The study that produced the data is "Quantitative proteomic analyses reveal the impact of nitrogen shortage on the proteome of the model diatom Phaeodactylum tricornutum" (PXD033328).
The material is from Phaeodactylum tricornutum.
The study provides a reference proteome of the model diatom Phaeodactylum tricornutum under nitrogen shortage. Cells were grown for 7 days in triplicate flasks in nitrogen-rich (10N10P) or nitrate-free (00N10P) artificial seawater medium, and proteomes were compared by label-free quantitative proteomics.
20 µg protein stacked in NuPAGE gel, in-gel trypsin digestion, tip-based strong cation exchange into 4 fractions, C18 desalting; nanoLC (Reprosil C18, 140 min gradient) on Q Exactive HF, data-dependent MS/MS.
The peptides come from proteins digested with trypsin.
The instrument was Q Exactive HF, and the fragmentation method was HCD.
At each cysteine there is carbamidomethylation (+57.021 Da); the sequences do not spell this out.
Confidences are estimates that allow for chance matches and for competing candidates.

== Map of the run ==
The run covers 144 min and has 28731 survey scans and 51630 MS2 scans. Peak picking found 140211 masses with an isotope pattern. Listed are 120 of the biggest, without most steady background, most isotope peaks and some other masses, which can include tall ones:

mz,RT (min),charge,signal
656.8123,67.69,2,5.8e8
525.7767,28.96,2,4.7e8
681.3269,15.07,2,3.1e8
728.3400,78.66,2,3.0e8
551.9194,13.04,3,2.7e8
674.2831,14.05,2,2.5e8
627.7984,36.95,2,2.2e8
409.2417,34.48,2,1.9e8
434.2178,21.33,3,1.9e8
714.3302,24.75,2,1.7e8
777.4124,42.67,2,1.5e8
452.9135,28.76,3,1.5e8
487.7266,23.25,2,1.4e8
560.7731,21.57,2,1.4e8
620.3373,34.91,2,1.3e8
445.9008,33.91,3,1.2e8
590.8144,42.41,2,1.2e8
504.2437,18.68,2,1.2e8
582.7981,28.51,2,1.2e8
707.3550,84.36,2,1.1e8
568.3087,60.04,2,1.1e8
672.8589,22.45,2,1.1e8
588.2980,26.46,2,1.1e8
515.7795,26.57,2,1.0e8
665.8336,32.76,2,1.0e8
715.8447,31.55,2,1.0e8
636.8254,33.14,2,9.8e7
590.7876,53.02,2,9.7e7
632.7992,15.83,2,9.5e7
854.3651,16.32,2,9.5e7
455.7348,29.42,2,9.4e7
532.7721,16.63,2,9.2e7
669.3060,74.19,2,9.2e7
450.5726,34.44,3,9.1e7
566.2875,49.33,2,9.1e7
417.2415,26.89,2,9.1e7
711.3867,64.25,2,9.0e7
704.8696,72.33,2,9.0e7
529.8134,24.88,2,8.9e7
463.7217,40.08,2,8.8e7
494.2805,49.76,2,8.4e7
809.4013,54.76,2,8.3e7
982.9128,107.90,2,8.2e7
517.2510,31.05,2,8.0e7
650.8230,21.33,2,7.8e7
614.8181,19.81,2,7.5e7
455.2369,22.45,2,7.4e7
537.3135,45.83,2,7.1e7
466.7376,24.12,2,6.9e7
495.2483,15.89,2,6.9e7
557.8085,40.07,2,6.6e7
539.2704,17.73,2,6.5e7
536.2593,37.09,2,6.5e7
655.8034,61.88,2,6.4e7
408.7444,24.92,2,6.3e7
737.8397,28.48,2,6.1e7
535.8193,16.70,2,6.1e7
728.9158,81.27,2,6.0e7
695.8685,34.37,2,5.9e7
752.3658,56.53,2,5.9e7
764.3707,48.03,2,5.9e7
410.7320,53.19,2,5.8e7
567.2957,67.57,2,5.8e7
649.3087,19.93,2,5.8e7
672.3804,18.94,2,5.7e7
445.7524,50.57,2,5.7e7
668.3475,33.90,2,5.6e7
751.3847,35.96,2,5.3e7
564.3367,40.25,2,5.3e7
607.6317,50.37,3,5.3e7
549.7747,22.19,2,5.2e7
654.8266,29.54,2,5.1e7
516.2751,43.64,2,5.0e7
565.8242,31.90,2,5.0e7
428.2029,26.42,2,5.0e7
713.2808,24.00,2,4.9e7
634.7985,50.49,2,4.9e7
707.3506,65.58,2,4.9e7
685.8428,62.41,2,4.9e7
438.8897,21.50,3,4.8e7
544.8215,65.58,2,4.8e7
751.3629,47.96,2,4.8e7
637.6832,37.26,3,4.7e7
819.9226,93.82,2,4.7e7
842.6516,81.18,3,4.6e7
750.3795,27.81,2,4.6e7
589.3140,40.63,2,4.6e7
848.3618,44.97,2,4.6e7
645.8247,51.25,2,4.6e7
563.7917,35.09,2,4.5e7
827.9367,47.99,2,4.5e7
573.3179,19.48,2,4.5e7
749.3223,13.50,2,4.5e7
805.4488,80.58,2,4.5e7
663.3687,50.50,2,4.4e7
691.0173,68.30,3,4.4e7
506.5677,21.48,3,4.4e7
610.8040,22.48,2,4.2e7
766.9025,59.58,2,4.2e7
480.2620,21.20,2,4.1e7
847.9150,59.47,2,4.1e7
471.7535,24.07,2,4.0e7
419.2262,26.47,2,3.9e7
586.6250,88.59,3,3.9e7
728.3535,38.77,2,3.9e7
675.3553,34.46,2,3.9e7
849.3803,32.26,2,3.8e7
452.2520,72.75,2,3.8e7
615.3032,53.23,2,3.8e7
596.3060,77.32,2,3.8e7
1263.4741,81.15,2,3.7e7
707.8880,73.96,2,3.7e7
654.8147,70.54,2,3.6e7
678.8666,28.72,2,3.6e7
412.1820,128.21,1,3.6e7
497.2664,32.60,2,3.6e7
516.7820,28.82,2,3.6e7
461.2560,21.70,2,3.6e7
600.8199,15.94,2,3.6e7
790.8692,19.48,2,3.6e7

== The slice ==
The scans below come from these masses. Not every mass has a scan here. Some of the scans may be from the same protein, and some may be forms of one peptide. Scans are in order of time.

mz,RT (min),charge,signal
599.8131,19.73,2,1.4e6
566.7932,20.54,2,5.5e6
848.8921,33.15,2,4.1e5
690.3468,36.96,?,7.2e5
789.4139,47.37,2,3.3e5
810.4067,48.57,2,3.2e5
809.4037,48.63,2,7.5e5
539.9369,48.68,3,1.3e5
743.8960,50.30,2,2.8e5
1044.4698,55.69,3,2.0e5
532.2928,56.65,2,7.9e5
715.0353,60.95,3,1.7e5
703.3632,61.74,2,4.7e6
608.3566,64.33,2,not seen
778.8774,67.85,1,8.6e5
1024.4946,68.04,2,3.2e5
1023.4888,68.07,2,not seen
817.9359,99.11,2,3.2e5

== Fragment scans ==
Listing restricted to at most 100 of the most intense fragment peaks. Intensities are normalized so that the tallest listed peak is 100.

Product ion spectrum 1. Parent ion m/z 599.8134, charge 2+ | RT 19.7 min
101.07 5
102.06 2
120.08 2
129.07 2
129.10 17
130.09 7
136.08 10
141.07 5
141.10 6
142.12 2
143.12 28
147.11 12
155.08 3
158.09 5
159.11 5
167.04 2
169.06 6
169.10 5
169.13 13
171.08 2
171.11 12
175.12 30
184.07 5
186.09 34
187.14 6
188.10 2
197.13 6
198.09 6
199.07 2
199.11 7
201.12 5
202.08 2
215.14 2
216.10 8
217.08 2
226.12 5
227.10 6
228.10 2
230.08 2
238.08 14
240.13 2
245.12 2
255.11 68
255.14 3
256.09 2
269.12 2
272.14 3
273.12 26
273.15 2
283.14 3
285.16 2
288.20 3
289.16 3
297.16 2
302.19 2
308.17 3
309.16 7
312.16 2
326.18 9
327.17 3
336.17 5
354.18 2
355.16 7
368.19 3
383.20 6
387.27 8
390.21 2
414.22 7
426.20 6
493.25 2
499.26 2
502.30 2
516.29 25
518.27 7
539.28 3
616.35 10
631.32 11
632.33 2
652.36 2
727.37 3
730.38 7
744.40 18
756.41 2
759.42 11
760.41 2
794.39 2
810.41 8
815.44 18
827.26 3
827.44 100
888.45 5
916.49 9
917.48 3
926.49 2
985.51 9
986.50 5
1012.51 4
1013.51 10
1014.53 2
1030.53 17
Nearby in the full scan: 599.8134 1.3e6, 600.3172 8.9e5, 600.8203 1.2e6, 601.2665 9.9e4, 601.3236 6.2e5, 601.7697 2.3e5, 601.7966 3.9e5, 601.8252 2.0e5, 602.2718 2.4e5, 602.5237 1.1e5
Interpretation: ANSVPVDNINR (high, 99%)
Marked peaks:
158.09  a2
169.06  b2-NH3
169.13  int(VP-CO)
175.12  y1
184.07  int(NS-H2O)
186.09  b2
197.13  int(VP)
202.08  int(NS)
230.08  int(DN)
245.12  a3
255.11  b3-H2O
256.09  b3-NH3
272.14  y2-NH3
273.12  b3
289.16  y2
312.16  int(PVD)
354.18  b4-H2O
355.16  b4-NH3
414.22  y7^2
426.20  int(PVDN)
499.26  y4-NH3
516.29  y4
539.28  int(PVDNI)
631.32  y5
730.38  y6
810.41  y7-NH3
827.44  y7

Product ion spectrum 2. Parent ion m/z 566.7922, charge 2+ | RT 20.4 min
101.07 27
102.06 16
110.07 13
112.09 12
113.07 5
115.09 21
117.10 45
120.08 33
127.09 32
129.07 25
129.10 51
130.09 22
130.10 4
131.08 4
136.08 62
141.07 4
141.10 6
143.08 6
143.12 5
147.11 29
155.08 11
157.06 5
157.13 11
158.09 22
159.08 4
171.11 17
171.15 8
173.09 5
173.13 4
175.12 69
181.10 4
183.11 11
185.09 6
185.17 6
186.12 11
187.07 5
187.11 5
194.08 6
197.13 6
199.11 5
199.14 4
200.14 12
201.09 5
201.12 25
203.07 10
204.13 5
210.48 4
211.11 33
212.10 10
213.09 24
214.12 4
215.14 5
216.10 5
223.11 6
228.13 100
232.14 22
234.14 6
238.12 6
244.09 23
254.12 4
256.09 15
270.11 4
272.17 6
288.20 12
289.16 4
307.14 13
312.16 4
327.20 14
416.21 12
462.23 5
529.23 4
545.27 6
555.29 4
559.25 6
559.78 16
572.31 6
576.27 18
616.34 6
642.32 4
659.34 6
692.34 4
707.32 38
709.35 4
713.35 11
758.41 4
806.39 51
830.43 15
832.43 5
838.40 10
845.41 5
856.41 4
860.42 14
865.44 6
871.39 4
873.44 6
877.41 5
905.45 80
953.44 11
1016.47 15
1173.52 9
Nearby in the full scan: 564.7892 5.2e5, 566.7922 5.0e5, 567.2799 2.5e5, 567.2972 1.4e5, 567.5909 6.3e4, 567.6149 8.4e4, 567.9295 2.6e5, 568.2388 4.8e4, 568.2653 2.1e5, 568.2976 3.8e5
Interpretation: VQVVMNTEGR (fairly high, 90%)
Marked peaks:
101.07  imm Q
102.06  imm E
112.09  imm R-NH3
158.09  y1-NH3
175.12  y1
200.14  a2
211.11  b2-NH3
228.13  b2
232.14  y2
327.20  b3
462.23  y4
559.25  y5-NH3
576.27  y5
707.32  y6
806.39  y7
905.45  y8
1016.47  y9-NH3

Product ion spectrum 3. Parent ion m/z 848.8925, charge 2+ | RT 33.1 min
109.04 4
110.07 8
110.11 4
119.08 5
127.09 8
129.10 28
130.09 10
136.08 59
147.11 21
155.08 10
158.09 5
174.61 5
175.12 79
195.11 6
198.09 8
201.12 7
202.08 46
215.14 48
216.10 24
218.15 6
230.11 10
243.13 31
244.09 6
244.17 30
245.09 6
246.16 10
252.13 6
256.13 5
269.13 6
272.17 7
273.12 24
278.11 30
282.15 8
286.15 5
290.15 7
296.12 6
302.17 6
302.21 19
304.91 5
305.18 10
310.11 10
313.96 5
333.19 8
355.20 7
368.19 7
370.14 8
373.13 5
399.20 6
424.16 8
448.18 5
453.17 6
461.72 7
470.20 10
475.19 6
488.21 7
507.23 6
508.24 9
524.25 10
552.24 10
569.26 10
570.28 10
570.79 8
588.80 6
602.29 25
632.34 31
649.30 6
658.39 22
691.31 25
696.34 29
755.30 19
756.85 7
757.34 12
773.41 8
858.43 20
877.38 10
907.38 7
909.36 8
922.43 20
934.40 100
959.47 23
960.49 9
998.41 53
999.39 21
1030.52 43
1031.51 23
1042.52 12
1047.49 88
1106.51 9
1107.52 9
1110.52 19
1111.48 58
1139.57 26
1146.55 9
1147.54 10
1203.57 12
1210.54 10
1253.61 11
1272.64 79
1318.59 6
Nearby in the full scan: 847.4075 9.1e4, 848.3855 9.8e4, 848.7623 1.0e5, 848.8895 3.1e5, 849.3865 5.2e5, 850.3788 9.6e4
Interpretation: YNTGGPPSPEPM[Oxidation]FSAK at M+1 (fairly high, 85%)
Marked peaks:
129.10  y1-H2O
130.09  y1-NH3
136.08  imm Y
147.11  y1
201.12  y2-NH3
218.15  y2
278.11  b2
305.18  y3
461.72  y8^2
475.19  b5-H2O
602.29  y11^2
632.34  y6-CH4SO
696.34  y6
858.43  y8-CH4SO
922.43  y8
1042.52  y10-CH4SO
1106.51  y10
1107.52  y10 iso1
1139.57  y11-CH4SO
1203.57  y11
1253.61  y13-CH4SO

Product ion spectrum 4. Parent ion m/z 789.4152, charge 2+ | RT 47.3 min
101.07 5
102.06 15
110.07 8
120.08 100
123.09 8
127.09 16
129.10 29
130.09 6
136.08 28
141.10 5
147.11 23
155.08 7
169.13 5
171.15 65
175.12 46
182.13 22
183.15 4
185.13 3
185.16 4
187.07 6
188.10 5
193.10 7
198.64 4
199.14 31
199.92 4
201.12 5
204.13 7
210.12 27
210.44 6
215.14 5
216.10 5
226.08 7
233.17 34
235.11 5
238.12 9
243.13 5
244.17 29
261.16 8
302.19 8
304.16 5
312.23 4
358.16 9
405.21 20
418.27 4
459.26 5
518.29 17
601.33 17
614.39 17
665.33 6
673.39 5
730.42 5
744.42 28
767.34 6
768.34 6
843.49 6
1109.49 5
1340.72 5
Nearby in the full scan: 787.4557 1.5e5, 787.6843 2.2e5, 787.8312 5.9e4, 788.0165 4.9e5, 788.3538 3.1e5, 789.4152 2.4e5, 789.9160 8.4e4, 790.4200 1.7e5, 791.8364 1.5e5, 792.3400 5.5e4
Interpretation: LFSGDTNVATINTPK (high, 99%)
Marked peaks:
120.08  imm F
129.10  y1-H2O
130.09  y1-NH3
147.11  y1
233.17  a2
244.17  y2
261.16  b2
405.21  b4
459.26  y4
673.39  y6
744.42  y7
843.49  y8

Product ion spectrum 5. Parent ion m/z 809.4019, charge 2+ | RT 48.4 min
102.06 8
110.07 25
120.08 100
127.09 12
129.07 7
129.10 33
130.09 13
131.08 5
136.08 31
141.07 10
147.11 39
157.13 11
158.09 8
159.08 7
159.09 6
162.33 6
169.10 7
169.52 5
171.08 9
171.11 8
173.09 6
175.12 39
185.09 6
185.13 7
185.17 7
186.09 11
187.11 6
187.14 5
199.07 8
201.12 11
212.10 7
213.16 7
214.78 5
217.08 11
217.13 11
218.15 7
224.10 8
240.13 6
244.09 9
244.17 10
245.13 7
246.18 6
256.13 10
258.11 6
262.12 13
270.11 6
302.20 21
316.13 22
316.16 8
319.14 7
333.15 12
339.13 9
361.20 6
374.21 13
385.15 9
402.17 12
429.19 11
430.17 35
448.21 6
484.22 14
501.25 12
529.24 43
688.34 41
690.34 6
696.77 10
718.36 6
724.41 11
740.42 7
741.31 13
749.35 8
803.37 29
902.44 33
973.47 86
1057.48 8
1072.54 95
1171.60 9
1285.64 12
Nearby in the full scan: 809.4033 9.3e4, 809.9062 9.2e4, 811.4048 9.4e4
Interpretation: QGFNVVAVDNAEAGAR (high, 99%)
Marked peaks:
102.06  imm E
120.08  imm F
129.07  int(AG)
158.09  a2
171.11  int(VA)
175.12  y1
186.09  b2
258.11  int(EAG)
262.12  int(FN)
316.13  b3-NH3
319.14  int(GFN)
333.15  b3
374.21  y4
429.19  b4-H2O
430.17  b4-NH3
529.24  b5-NH3
688.34  y7
803.37  y8
902.44  y9
973.47  y10
1072.54  y11
1171.60  y12
1285.64  y13

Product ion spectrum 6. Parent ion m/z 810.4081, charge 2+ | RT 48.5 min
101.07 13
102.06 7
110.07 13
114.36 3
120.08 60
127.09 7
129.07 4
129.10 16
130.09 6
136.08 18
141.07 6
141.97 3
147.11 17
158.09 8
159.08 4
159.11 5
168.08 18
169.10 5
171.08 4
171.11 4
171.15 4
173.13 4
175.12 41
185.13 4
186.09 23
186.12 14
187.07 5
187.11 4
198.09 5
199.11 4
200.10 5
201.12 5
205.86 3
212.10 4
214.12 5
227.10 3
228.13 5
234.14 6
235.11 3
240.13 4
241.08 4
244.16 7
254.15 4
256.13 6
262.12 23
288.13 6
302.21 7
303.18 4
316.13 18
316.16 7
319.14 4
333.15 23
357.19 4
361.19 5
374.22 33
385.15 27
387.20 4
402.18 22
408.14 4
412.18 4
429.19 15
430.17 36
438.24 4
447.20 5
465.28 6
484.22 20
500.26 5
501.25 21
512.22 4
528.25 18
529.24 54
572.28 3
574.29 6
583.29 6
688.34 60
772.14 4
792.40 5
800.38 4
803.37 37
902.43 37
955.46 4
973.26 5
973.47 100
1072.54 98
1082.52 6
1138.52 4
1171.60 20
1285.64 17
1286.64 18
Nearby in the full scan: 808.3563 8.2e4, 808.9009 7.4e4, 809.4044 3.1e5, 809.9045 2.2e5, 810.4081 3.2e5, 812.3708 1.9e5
Interpretation: QGFNVVAVDNAEAGAR at M+2 (high, 99%)
Marked peaks:
101.07  a1
102.06  imm E
120.08  imm F
129.07  int(AG)
158.09  a2
168.08  b2-H2O
171.11  int(VA)
175.12  y1
186.09  b2
186.12  int(NV-CO)
200.10  int(AGA)
214.12  int(NV)
262.12  int(FN)
303.18  y3
316.13  b3-NH3
319.14  int(GFN)
333.15  b3
357.19  y4-NH3
361.19  int(FNV)
374.22  y4
429.19  b4-H2O
430.17  b4-NH3
447.20  b4
528.25  b5-H2O
529.24  b5-NH3
574.29  y6
688.34  y7
803.37  y8
902.43  y9
955.46  y10-H2O
973.47  y10
1072.54  y11
1171.60  y12
1285.64  y13
1286.64  y13 iso1

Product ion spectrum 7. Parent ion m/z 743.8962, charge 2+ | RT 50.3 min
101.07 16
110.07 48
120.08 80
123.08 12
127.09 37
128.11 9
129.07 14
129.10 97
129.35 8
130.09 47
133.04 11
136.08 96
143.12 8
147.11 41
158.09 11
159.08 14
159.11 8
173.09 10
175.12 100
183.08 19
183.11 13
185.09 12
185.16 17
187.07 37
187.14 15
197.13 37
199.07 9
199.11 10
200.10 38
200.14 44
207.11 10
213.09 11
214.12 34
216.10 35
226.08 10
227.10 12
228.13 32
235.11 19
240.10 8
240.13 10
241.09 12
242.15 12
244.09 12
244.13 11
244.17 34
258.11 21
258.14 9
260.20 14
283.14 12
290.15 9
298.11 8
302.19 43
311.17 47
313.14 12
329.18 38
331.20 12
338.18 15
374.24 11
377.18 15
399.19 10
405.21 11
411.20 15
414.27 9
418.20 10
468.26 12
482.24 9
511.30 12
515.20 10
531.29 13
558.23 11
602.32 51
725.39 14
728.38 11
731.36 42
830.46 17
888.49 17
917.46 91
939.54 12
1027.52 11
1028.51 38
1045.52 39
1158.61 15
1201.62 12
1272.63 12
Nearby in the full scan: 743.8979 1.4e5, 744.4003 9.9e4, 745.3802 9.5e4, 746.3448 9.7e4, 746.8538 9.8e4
Interpretation: LTNLQSVEALQDR (high, 99%)
Marked peaks:
101.07  imm Q
158.09  y1-NH3
175.12  y1
187.14  a2
197.13  b2-H2O
290.15  y2
311.17  b3-H2O
329.18  b3
418.20  y3
531.29  y4
602.32  y5
731.36  y6
917.46  y8
1027.52  y9-H2O
1028.51  y9-NH3
1045.52  y9
1158.61  y10

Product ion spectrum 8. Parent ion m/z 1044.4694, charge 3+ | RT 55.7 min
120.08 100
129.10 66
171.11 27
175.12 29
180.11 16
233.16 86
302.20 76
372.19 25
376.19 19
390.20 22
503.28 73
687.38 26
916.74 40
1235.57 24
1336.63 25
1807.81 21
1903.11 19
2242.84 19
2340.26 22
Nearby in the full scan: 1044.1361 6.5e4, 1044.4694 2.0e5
Interpretation: IFDTENPTCEDDDLKTSGEGM[Oxidation]AAIIQDK at M+2 (low, 60%)
Marked peaks:
120.08  imm F
129.10  y1-H2O
233.16  a2
372.19  y3-H2O
376.19  b3
390.20  y3
503.28  y4
1235.57  y12
1336.63  y13

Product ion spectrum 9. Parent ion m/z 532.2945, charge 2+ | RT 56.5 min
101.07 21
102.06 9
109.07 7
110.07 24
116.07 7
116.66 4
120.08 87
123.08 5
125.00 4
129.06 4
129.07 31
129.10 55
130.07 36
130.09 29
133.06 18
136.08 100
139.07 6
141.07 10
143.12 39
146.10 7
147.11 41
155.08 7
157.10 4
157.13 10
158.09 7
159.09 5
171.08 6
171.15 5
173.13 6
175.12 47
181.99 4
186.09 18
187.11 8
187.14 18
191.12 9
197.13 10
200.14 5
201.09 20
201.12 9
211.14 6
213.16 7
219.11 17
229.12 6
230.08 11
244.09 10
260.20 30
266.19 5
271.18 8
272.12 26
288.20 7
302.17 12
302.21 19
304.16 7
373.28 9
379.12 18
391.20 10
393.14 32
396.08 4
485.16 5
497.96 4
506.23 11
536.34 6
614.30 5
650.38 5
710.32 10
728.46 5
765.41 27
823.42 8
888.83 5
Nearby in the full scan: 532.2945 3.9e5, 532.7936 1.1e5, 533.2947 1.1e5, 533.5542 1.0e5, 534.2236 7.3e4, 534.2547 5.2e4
Interpretation: AGGLDNYLLK (high, 99%)
Marked peaks:
101.07  a2
129.07  b2
129.10  y1-H2O
130.09  y1-NH3
136.08  imm Y
147.11  y1
158.09  a3
186.09  b3
260.20  y2
373.28  y3
391.20  int(NYL)
393.14  int(DNY)
506.23  int(LDNY)
536.34  y4
650.38  y5
765.41  y6

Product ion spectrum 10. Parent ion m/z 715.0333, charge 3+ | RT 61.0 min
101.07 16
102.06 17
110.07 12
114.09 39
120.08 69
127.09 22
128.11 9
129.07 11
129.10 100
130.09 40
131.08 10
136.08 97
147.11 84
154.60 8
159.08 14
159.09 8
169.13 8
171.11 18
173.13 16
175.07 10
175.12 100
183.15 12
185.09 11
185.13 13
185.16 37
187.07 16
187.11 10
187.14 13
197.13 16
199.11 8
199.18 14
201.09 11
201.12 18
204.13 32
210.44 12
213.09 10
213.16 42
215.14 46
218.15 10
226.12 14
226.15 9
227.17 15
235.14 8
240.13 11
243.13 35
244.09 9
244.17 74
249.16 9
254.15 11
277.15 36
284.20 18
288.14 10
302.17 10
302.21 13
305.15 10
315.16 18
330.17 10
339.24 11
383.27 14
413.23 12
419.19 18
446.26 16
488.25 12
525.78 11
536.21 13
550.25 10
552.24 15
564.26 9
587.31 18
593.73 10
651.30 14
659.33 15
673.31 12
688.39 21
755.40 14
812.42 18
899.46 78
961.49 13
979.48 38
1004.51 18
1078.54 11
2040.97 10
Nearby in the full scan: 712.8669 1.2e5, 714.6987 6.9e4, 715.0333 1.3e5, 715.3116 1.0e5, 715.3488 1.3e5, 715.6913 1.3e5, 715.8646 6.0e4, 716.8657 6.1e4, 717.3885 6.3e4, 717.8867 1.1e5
Interpretation: unknown

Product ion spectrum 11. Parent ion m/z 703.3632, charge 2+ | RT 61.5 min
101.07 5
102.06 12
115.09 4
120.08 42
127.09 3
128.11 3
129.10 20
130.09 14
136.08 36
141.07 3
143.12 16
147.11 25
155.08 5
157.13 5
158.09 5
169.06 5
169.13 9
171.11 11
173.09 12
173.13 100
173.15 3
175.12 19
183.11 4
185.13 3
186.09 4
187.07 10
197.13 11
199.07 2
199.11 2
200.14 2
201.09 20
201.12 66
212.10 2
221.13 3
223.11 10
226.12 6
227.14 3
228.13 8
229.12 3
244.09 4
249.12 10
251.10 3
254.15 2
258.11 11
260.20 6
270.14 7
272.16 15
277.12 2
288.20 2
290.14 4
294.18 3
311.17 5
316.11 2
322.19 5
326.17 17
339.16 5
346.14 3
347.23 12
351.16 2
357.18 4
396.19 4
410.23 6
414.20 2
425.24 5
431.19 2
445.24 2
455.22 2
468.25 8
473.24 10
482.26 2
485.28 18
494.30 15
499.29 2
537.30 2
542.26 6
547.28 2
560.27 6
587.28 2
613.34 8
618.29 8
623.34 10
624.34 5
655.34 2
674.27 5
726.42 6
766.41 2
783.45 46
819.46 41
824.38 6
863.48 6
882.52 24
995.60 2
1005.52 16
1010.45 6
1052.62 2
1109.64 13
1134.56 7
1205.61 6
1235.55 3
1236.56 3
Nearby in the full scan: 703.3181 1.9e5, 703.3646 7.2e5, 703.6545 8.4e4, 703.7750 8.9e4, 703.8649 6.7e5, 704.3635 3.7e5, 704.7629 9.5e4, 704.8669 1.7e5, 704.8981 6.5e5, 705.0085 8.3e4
Interpretation: SLAEGEPVEFSIK (high, 99%)
Marked peaks:
102.06  imm E
120.08  imm F
129.10  y1-H2O
130.09  y1-NH3
147.11  y1
157.13  int(LA-CO)
169.06  int(EG-H2O)
169.13  int(PV-CO)
173.09  int(AE-CO)
173.13  a2
183.11  b2-H2O
185.13  int(LA)
187.07  int(EG)
197.13  int(PV)
201.09  int(AE)
201.12  b2
229.12  int(VE)
249.12  int(EF-CO)
254.15  b3-H2O
258.11  int(AEG)
260.20  y2
272.16  b3
277.12  int(EF)
316.11  int(EGE)
326.17  int(EPV)
347.23  y3
410.23  y7^2
473.24  int(PVEF)
494.30  y4
623.34  y5
819.46  y7
1005.52  y9
1134.56  y10
1205.61  y11

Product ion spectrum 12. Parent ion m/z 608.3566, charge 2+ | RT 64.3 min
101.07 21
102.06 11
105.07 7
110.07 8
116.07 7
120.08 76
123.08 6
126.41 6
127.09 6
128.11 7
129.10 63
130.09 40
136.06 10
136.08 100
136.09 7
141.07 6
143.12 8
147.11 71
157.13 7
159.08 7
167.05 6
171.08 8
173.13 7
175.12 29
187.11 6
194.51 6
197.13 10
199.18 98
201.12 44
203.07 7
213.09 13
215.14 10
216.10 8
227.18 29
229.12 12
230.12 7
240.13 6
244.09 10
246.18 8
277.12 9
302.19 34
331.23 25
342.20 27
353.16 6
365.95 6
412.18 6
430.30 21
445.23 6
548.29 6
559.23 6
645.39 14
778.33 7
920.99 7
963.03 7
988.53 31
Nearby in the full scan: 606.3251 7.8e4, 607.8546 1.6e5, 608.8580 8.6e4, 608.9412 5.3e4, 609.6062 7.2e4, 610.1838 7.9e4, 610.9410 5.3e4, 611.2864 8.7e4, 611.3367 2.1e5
Interpretation: LLDLDQSVAIK at M+1 (high, 99%)
Marked peaks:
101.07  imm Q
129.10  y1-H2O
130.09  y1-NH3
147.11  y1
199.18  a2
227.18  b2
331.23  y3
342.20  b3
430.30  y4
645.39  y6
988.53  y9

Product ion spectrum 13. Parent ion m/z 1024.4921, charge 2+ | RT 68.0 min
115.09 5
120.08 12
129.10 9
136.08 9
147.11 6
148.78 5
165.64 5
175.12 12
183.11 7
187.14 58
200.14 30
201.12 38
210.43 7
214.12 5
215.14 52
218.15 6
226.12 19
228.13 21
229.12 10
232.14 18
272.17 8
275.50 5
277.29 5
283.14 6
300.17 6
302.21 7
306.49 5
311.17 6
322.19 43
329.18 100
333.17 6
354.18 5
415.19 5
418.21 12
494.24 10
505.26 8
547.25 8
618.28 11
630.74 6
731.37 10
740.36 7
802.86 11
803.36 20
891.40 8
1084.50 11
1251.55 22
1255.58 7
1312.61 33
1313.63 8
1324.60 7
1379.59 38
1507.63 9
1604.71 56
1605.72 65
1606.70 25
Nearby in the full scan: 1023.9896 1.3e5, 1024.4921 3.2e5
Interpretation: TINLPQGASCLCLAEGEGR at M+2 (high, 99%)
Marked peaks:
175.12  y1
187.14  a2
200.14  int(IN-CO)
215.14  b2
226.12  int(PQ)
228.13  int(IN)
232.14  y2
283.14  int(PQG)
311.17  b3-H2O
329.18  b3
354.18  int(PQGA)
418.21  y4
494.24  y9-NH3^2
547.25  y5
618.28  y6
731.37  y7
802.86  y15^2
803.36  y15^2 iso1
891.40  y8
1251.55  y11
1379.59  y13
1604.71  y15
1605.72  y15 iso1

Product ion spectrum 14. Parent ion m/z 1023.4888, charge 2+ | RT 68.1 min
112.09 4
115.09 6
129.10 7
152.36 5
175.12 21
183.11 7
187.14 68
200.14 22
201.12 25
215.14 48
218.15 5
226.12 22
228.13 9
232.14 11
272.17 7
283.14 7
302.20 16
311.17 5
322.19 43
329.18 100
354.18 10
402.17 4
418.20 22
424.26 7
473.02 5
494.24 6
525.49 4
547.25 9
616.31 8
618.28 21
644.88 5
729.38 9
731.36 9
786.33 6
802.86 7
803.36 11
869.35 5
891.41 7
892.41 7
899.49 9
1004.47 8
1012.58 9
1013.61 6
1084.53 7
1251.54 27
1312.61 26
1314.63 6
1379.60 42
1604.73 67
Interpretation: TINLPQGASCLCLAEGEGR (high, 99%)
Marked peaks:
112.09  imm R-NH3
175.12  y1
187.14  a2
200.14  int(IN-CO)
215.14  b2
226.12  int(PQ)
228.13  int(IN)
232.14  y2
311.17  b3-H2O
329.18  b3
354.18  int(PQGA)
418.20  y4
424.26  b4-H2O
494.24  y9-NH3^2
547.25  y5
618.28  y6
731.36  y7
802.86  y15^2
803.36  y15^2 iso1
891.41  y8
892.41  y8 iso1
1004.47  y9
1251.54  y11
1379.60  y13
1604.73  y15

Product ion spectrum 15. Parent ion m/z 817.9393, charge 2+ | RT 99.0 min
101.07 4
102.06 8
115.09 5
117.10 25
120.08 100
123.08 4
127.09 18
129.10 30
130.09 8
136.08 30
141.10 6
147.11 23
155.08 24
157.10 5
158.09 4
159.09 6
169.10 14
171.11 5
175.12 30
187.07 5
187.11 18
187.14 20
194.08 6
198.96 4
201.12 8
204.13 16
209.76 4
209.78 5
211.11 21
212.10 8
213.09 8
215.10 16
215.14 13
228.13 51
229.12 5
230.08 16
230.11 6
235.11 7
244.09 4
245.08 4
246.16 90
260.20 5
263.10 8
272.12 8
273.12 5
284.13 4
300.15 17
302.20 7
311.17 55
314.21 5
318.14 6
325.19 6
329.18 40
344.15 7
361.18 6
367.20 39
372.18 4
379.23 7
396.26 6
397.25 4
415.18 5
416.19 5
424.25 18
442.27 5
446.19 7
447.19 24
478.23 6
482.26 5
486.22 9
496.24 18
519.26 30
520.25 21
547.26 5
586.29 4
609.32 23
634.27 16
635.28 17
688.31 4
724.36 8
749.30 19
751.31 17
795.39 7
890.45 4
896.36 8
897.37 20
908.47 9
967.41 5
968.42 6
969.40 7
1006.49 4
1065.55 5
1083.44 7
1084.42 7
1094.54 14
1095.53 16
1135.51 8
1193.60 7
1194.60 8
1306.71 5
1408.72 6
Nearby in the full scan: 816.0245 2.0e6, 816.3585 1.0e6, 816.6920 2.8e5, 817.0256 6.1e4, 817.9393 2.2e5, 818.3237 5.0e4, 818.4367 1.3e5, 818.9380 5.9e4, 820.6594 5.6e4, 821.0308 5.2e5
Interpretation: VQTIVADLADLEYGK (high, 99%)
Marked peaks:
101.07  imm Q
102.06  imm E
129.10  y1-H2O
130.09  y1-NH3
136.08  imm Y
147.11  y1
187.11  y2-NH3
204.13  y2
211.11  b2-NH3
228.13  b2
300.15  int(ADL)
311.17  b3-H2O
314.21  int(TIV)
329.18  b3
367.20  y3
415.18  int(DLAD)
424.25  b4-H2O
442.27  b4
478.23  y4-H2O
496.24  y4
609.32  y5
724.36  y6
795.39  y7
890.45  y8-H2O
908.47  y8
1006.49  y9-NH3
1094.54  y10
1193.60  y11
1194.60  y11 iso1
1306.71  y12

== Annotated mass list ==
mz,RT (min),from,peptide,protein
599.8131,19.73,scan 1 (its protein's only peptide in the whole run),ANSVPVDNINR,Transcriptional regulatory protein (A0A8J9SMU9) (rests on one peptide)
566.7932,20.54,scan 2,VQVVMNTEGR,-
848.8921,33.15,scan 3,YNTGGPPSPEPM[Oxidation]FSAK at M+1,Methyltransferase domain-containing protein (B7GA15)
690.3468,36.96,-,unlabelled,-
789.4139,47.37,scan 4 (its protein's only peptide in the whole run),LFSGDTNVATINTPK,VWFD domain-containing protein (B7FSF1) (rests on one peptide)
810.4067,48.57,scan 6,QGFNVVAVDNAEAGAR at M+2,Methyltransferase domain-containing protein (B7GA15)
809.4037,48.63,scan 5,QGFNVVAVDNAEAGAR,Methyltransferase domain-containing protein (B7GA15)
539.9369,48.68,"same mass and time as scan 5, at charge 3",QGFNVVAVDNAEAGAR,Methyltransferase domain-containing protein (B7GA15)
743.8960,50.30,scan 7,LTNLQSVEALQDR,Uncharacterized protein (B5Y3B9)
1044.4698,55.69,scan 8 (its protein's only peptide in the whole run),IFDTENPTCEDDDLKTSGEGM[Oxidation]AAIIQDK at M+2 (uncertain),"VWFD domain-containing protein (B7FSF1), if the peptide is right (rests on one peptide)"
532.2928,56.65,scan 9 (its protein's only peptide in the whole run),AGGLDNYLLK,Large ribosomal subunit protein bL28m (A0A8J9TIJ5) (rests on one peptide)
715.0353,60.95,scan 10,unlabelled,-
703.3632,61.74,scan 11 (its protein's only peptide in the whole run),SLAEGEPVEFSIK,CSD domain-containing protein (B7G0Q6) (rests on one peptide)
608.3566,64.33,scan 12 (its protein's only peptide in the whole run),LLDLDQSVAIK at M+1,VWFD domain-containing protein (B7FSF1) (rests on one peptide)
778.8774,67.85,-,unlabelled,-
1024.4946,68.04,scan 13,TINLPQGASCLCLAEGEGR at M+2,Methyltransferase domain-containing protein (B7GA15)
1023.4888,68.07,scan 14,TINLPQGASCLCLAEGEGR,Methyltransferase domain-containing protein (B7GA15)
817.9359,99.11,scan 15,VQTIVADLADLEYGK,Methyltransferase domain-containing protein (B7GA15)

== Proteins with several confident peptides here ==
- Scans 3, 5, 6, 13, 14 and 15: 4 peptides of Methyltransferase domain-containing protein (PHATRDRAFT_56585, B7GA15). These scans cover residues 62-80, 88-103, 116-130 and 177-192 of its 235 residues.
- Scans 4 and 12: 2 peptides of VWFD domain-containing protein (PHATRDRAFT_43495, B7FSF1). These scans cover residues 137-162 of its 452 residues. Scan 8 may belong here too.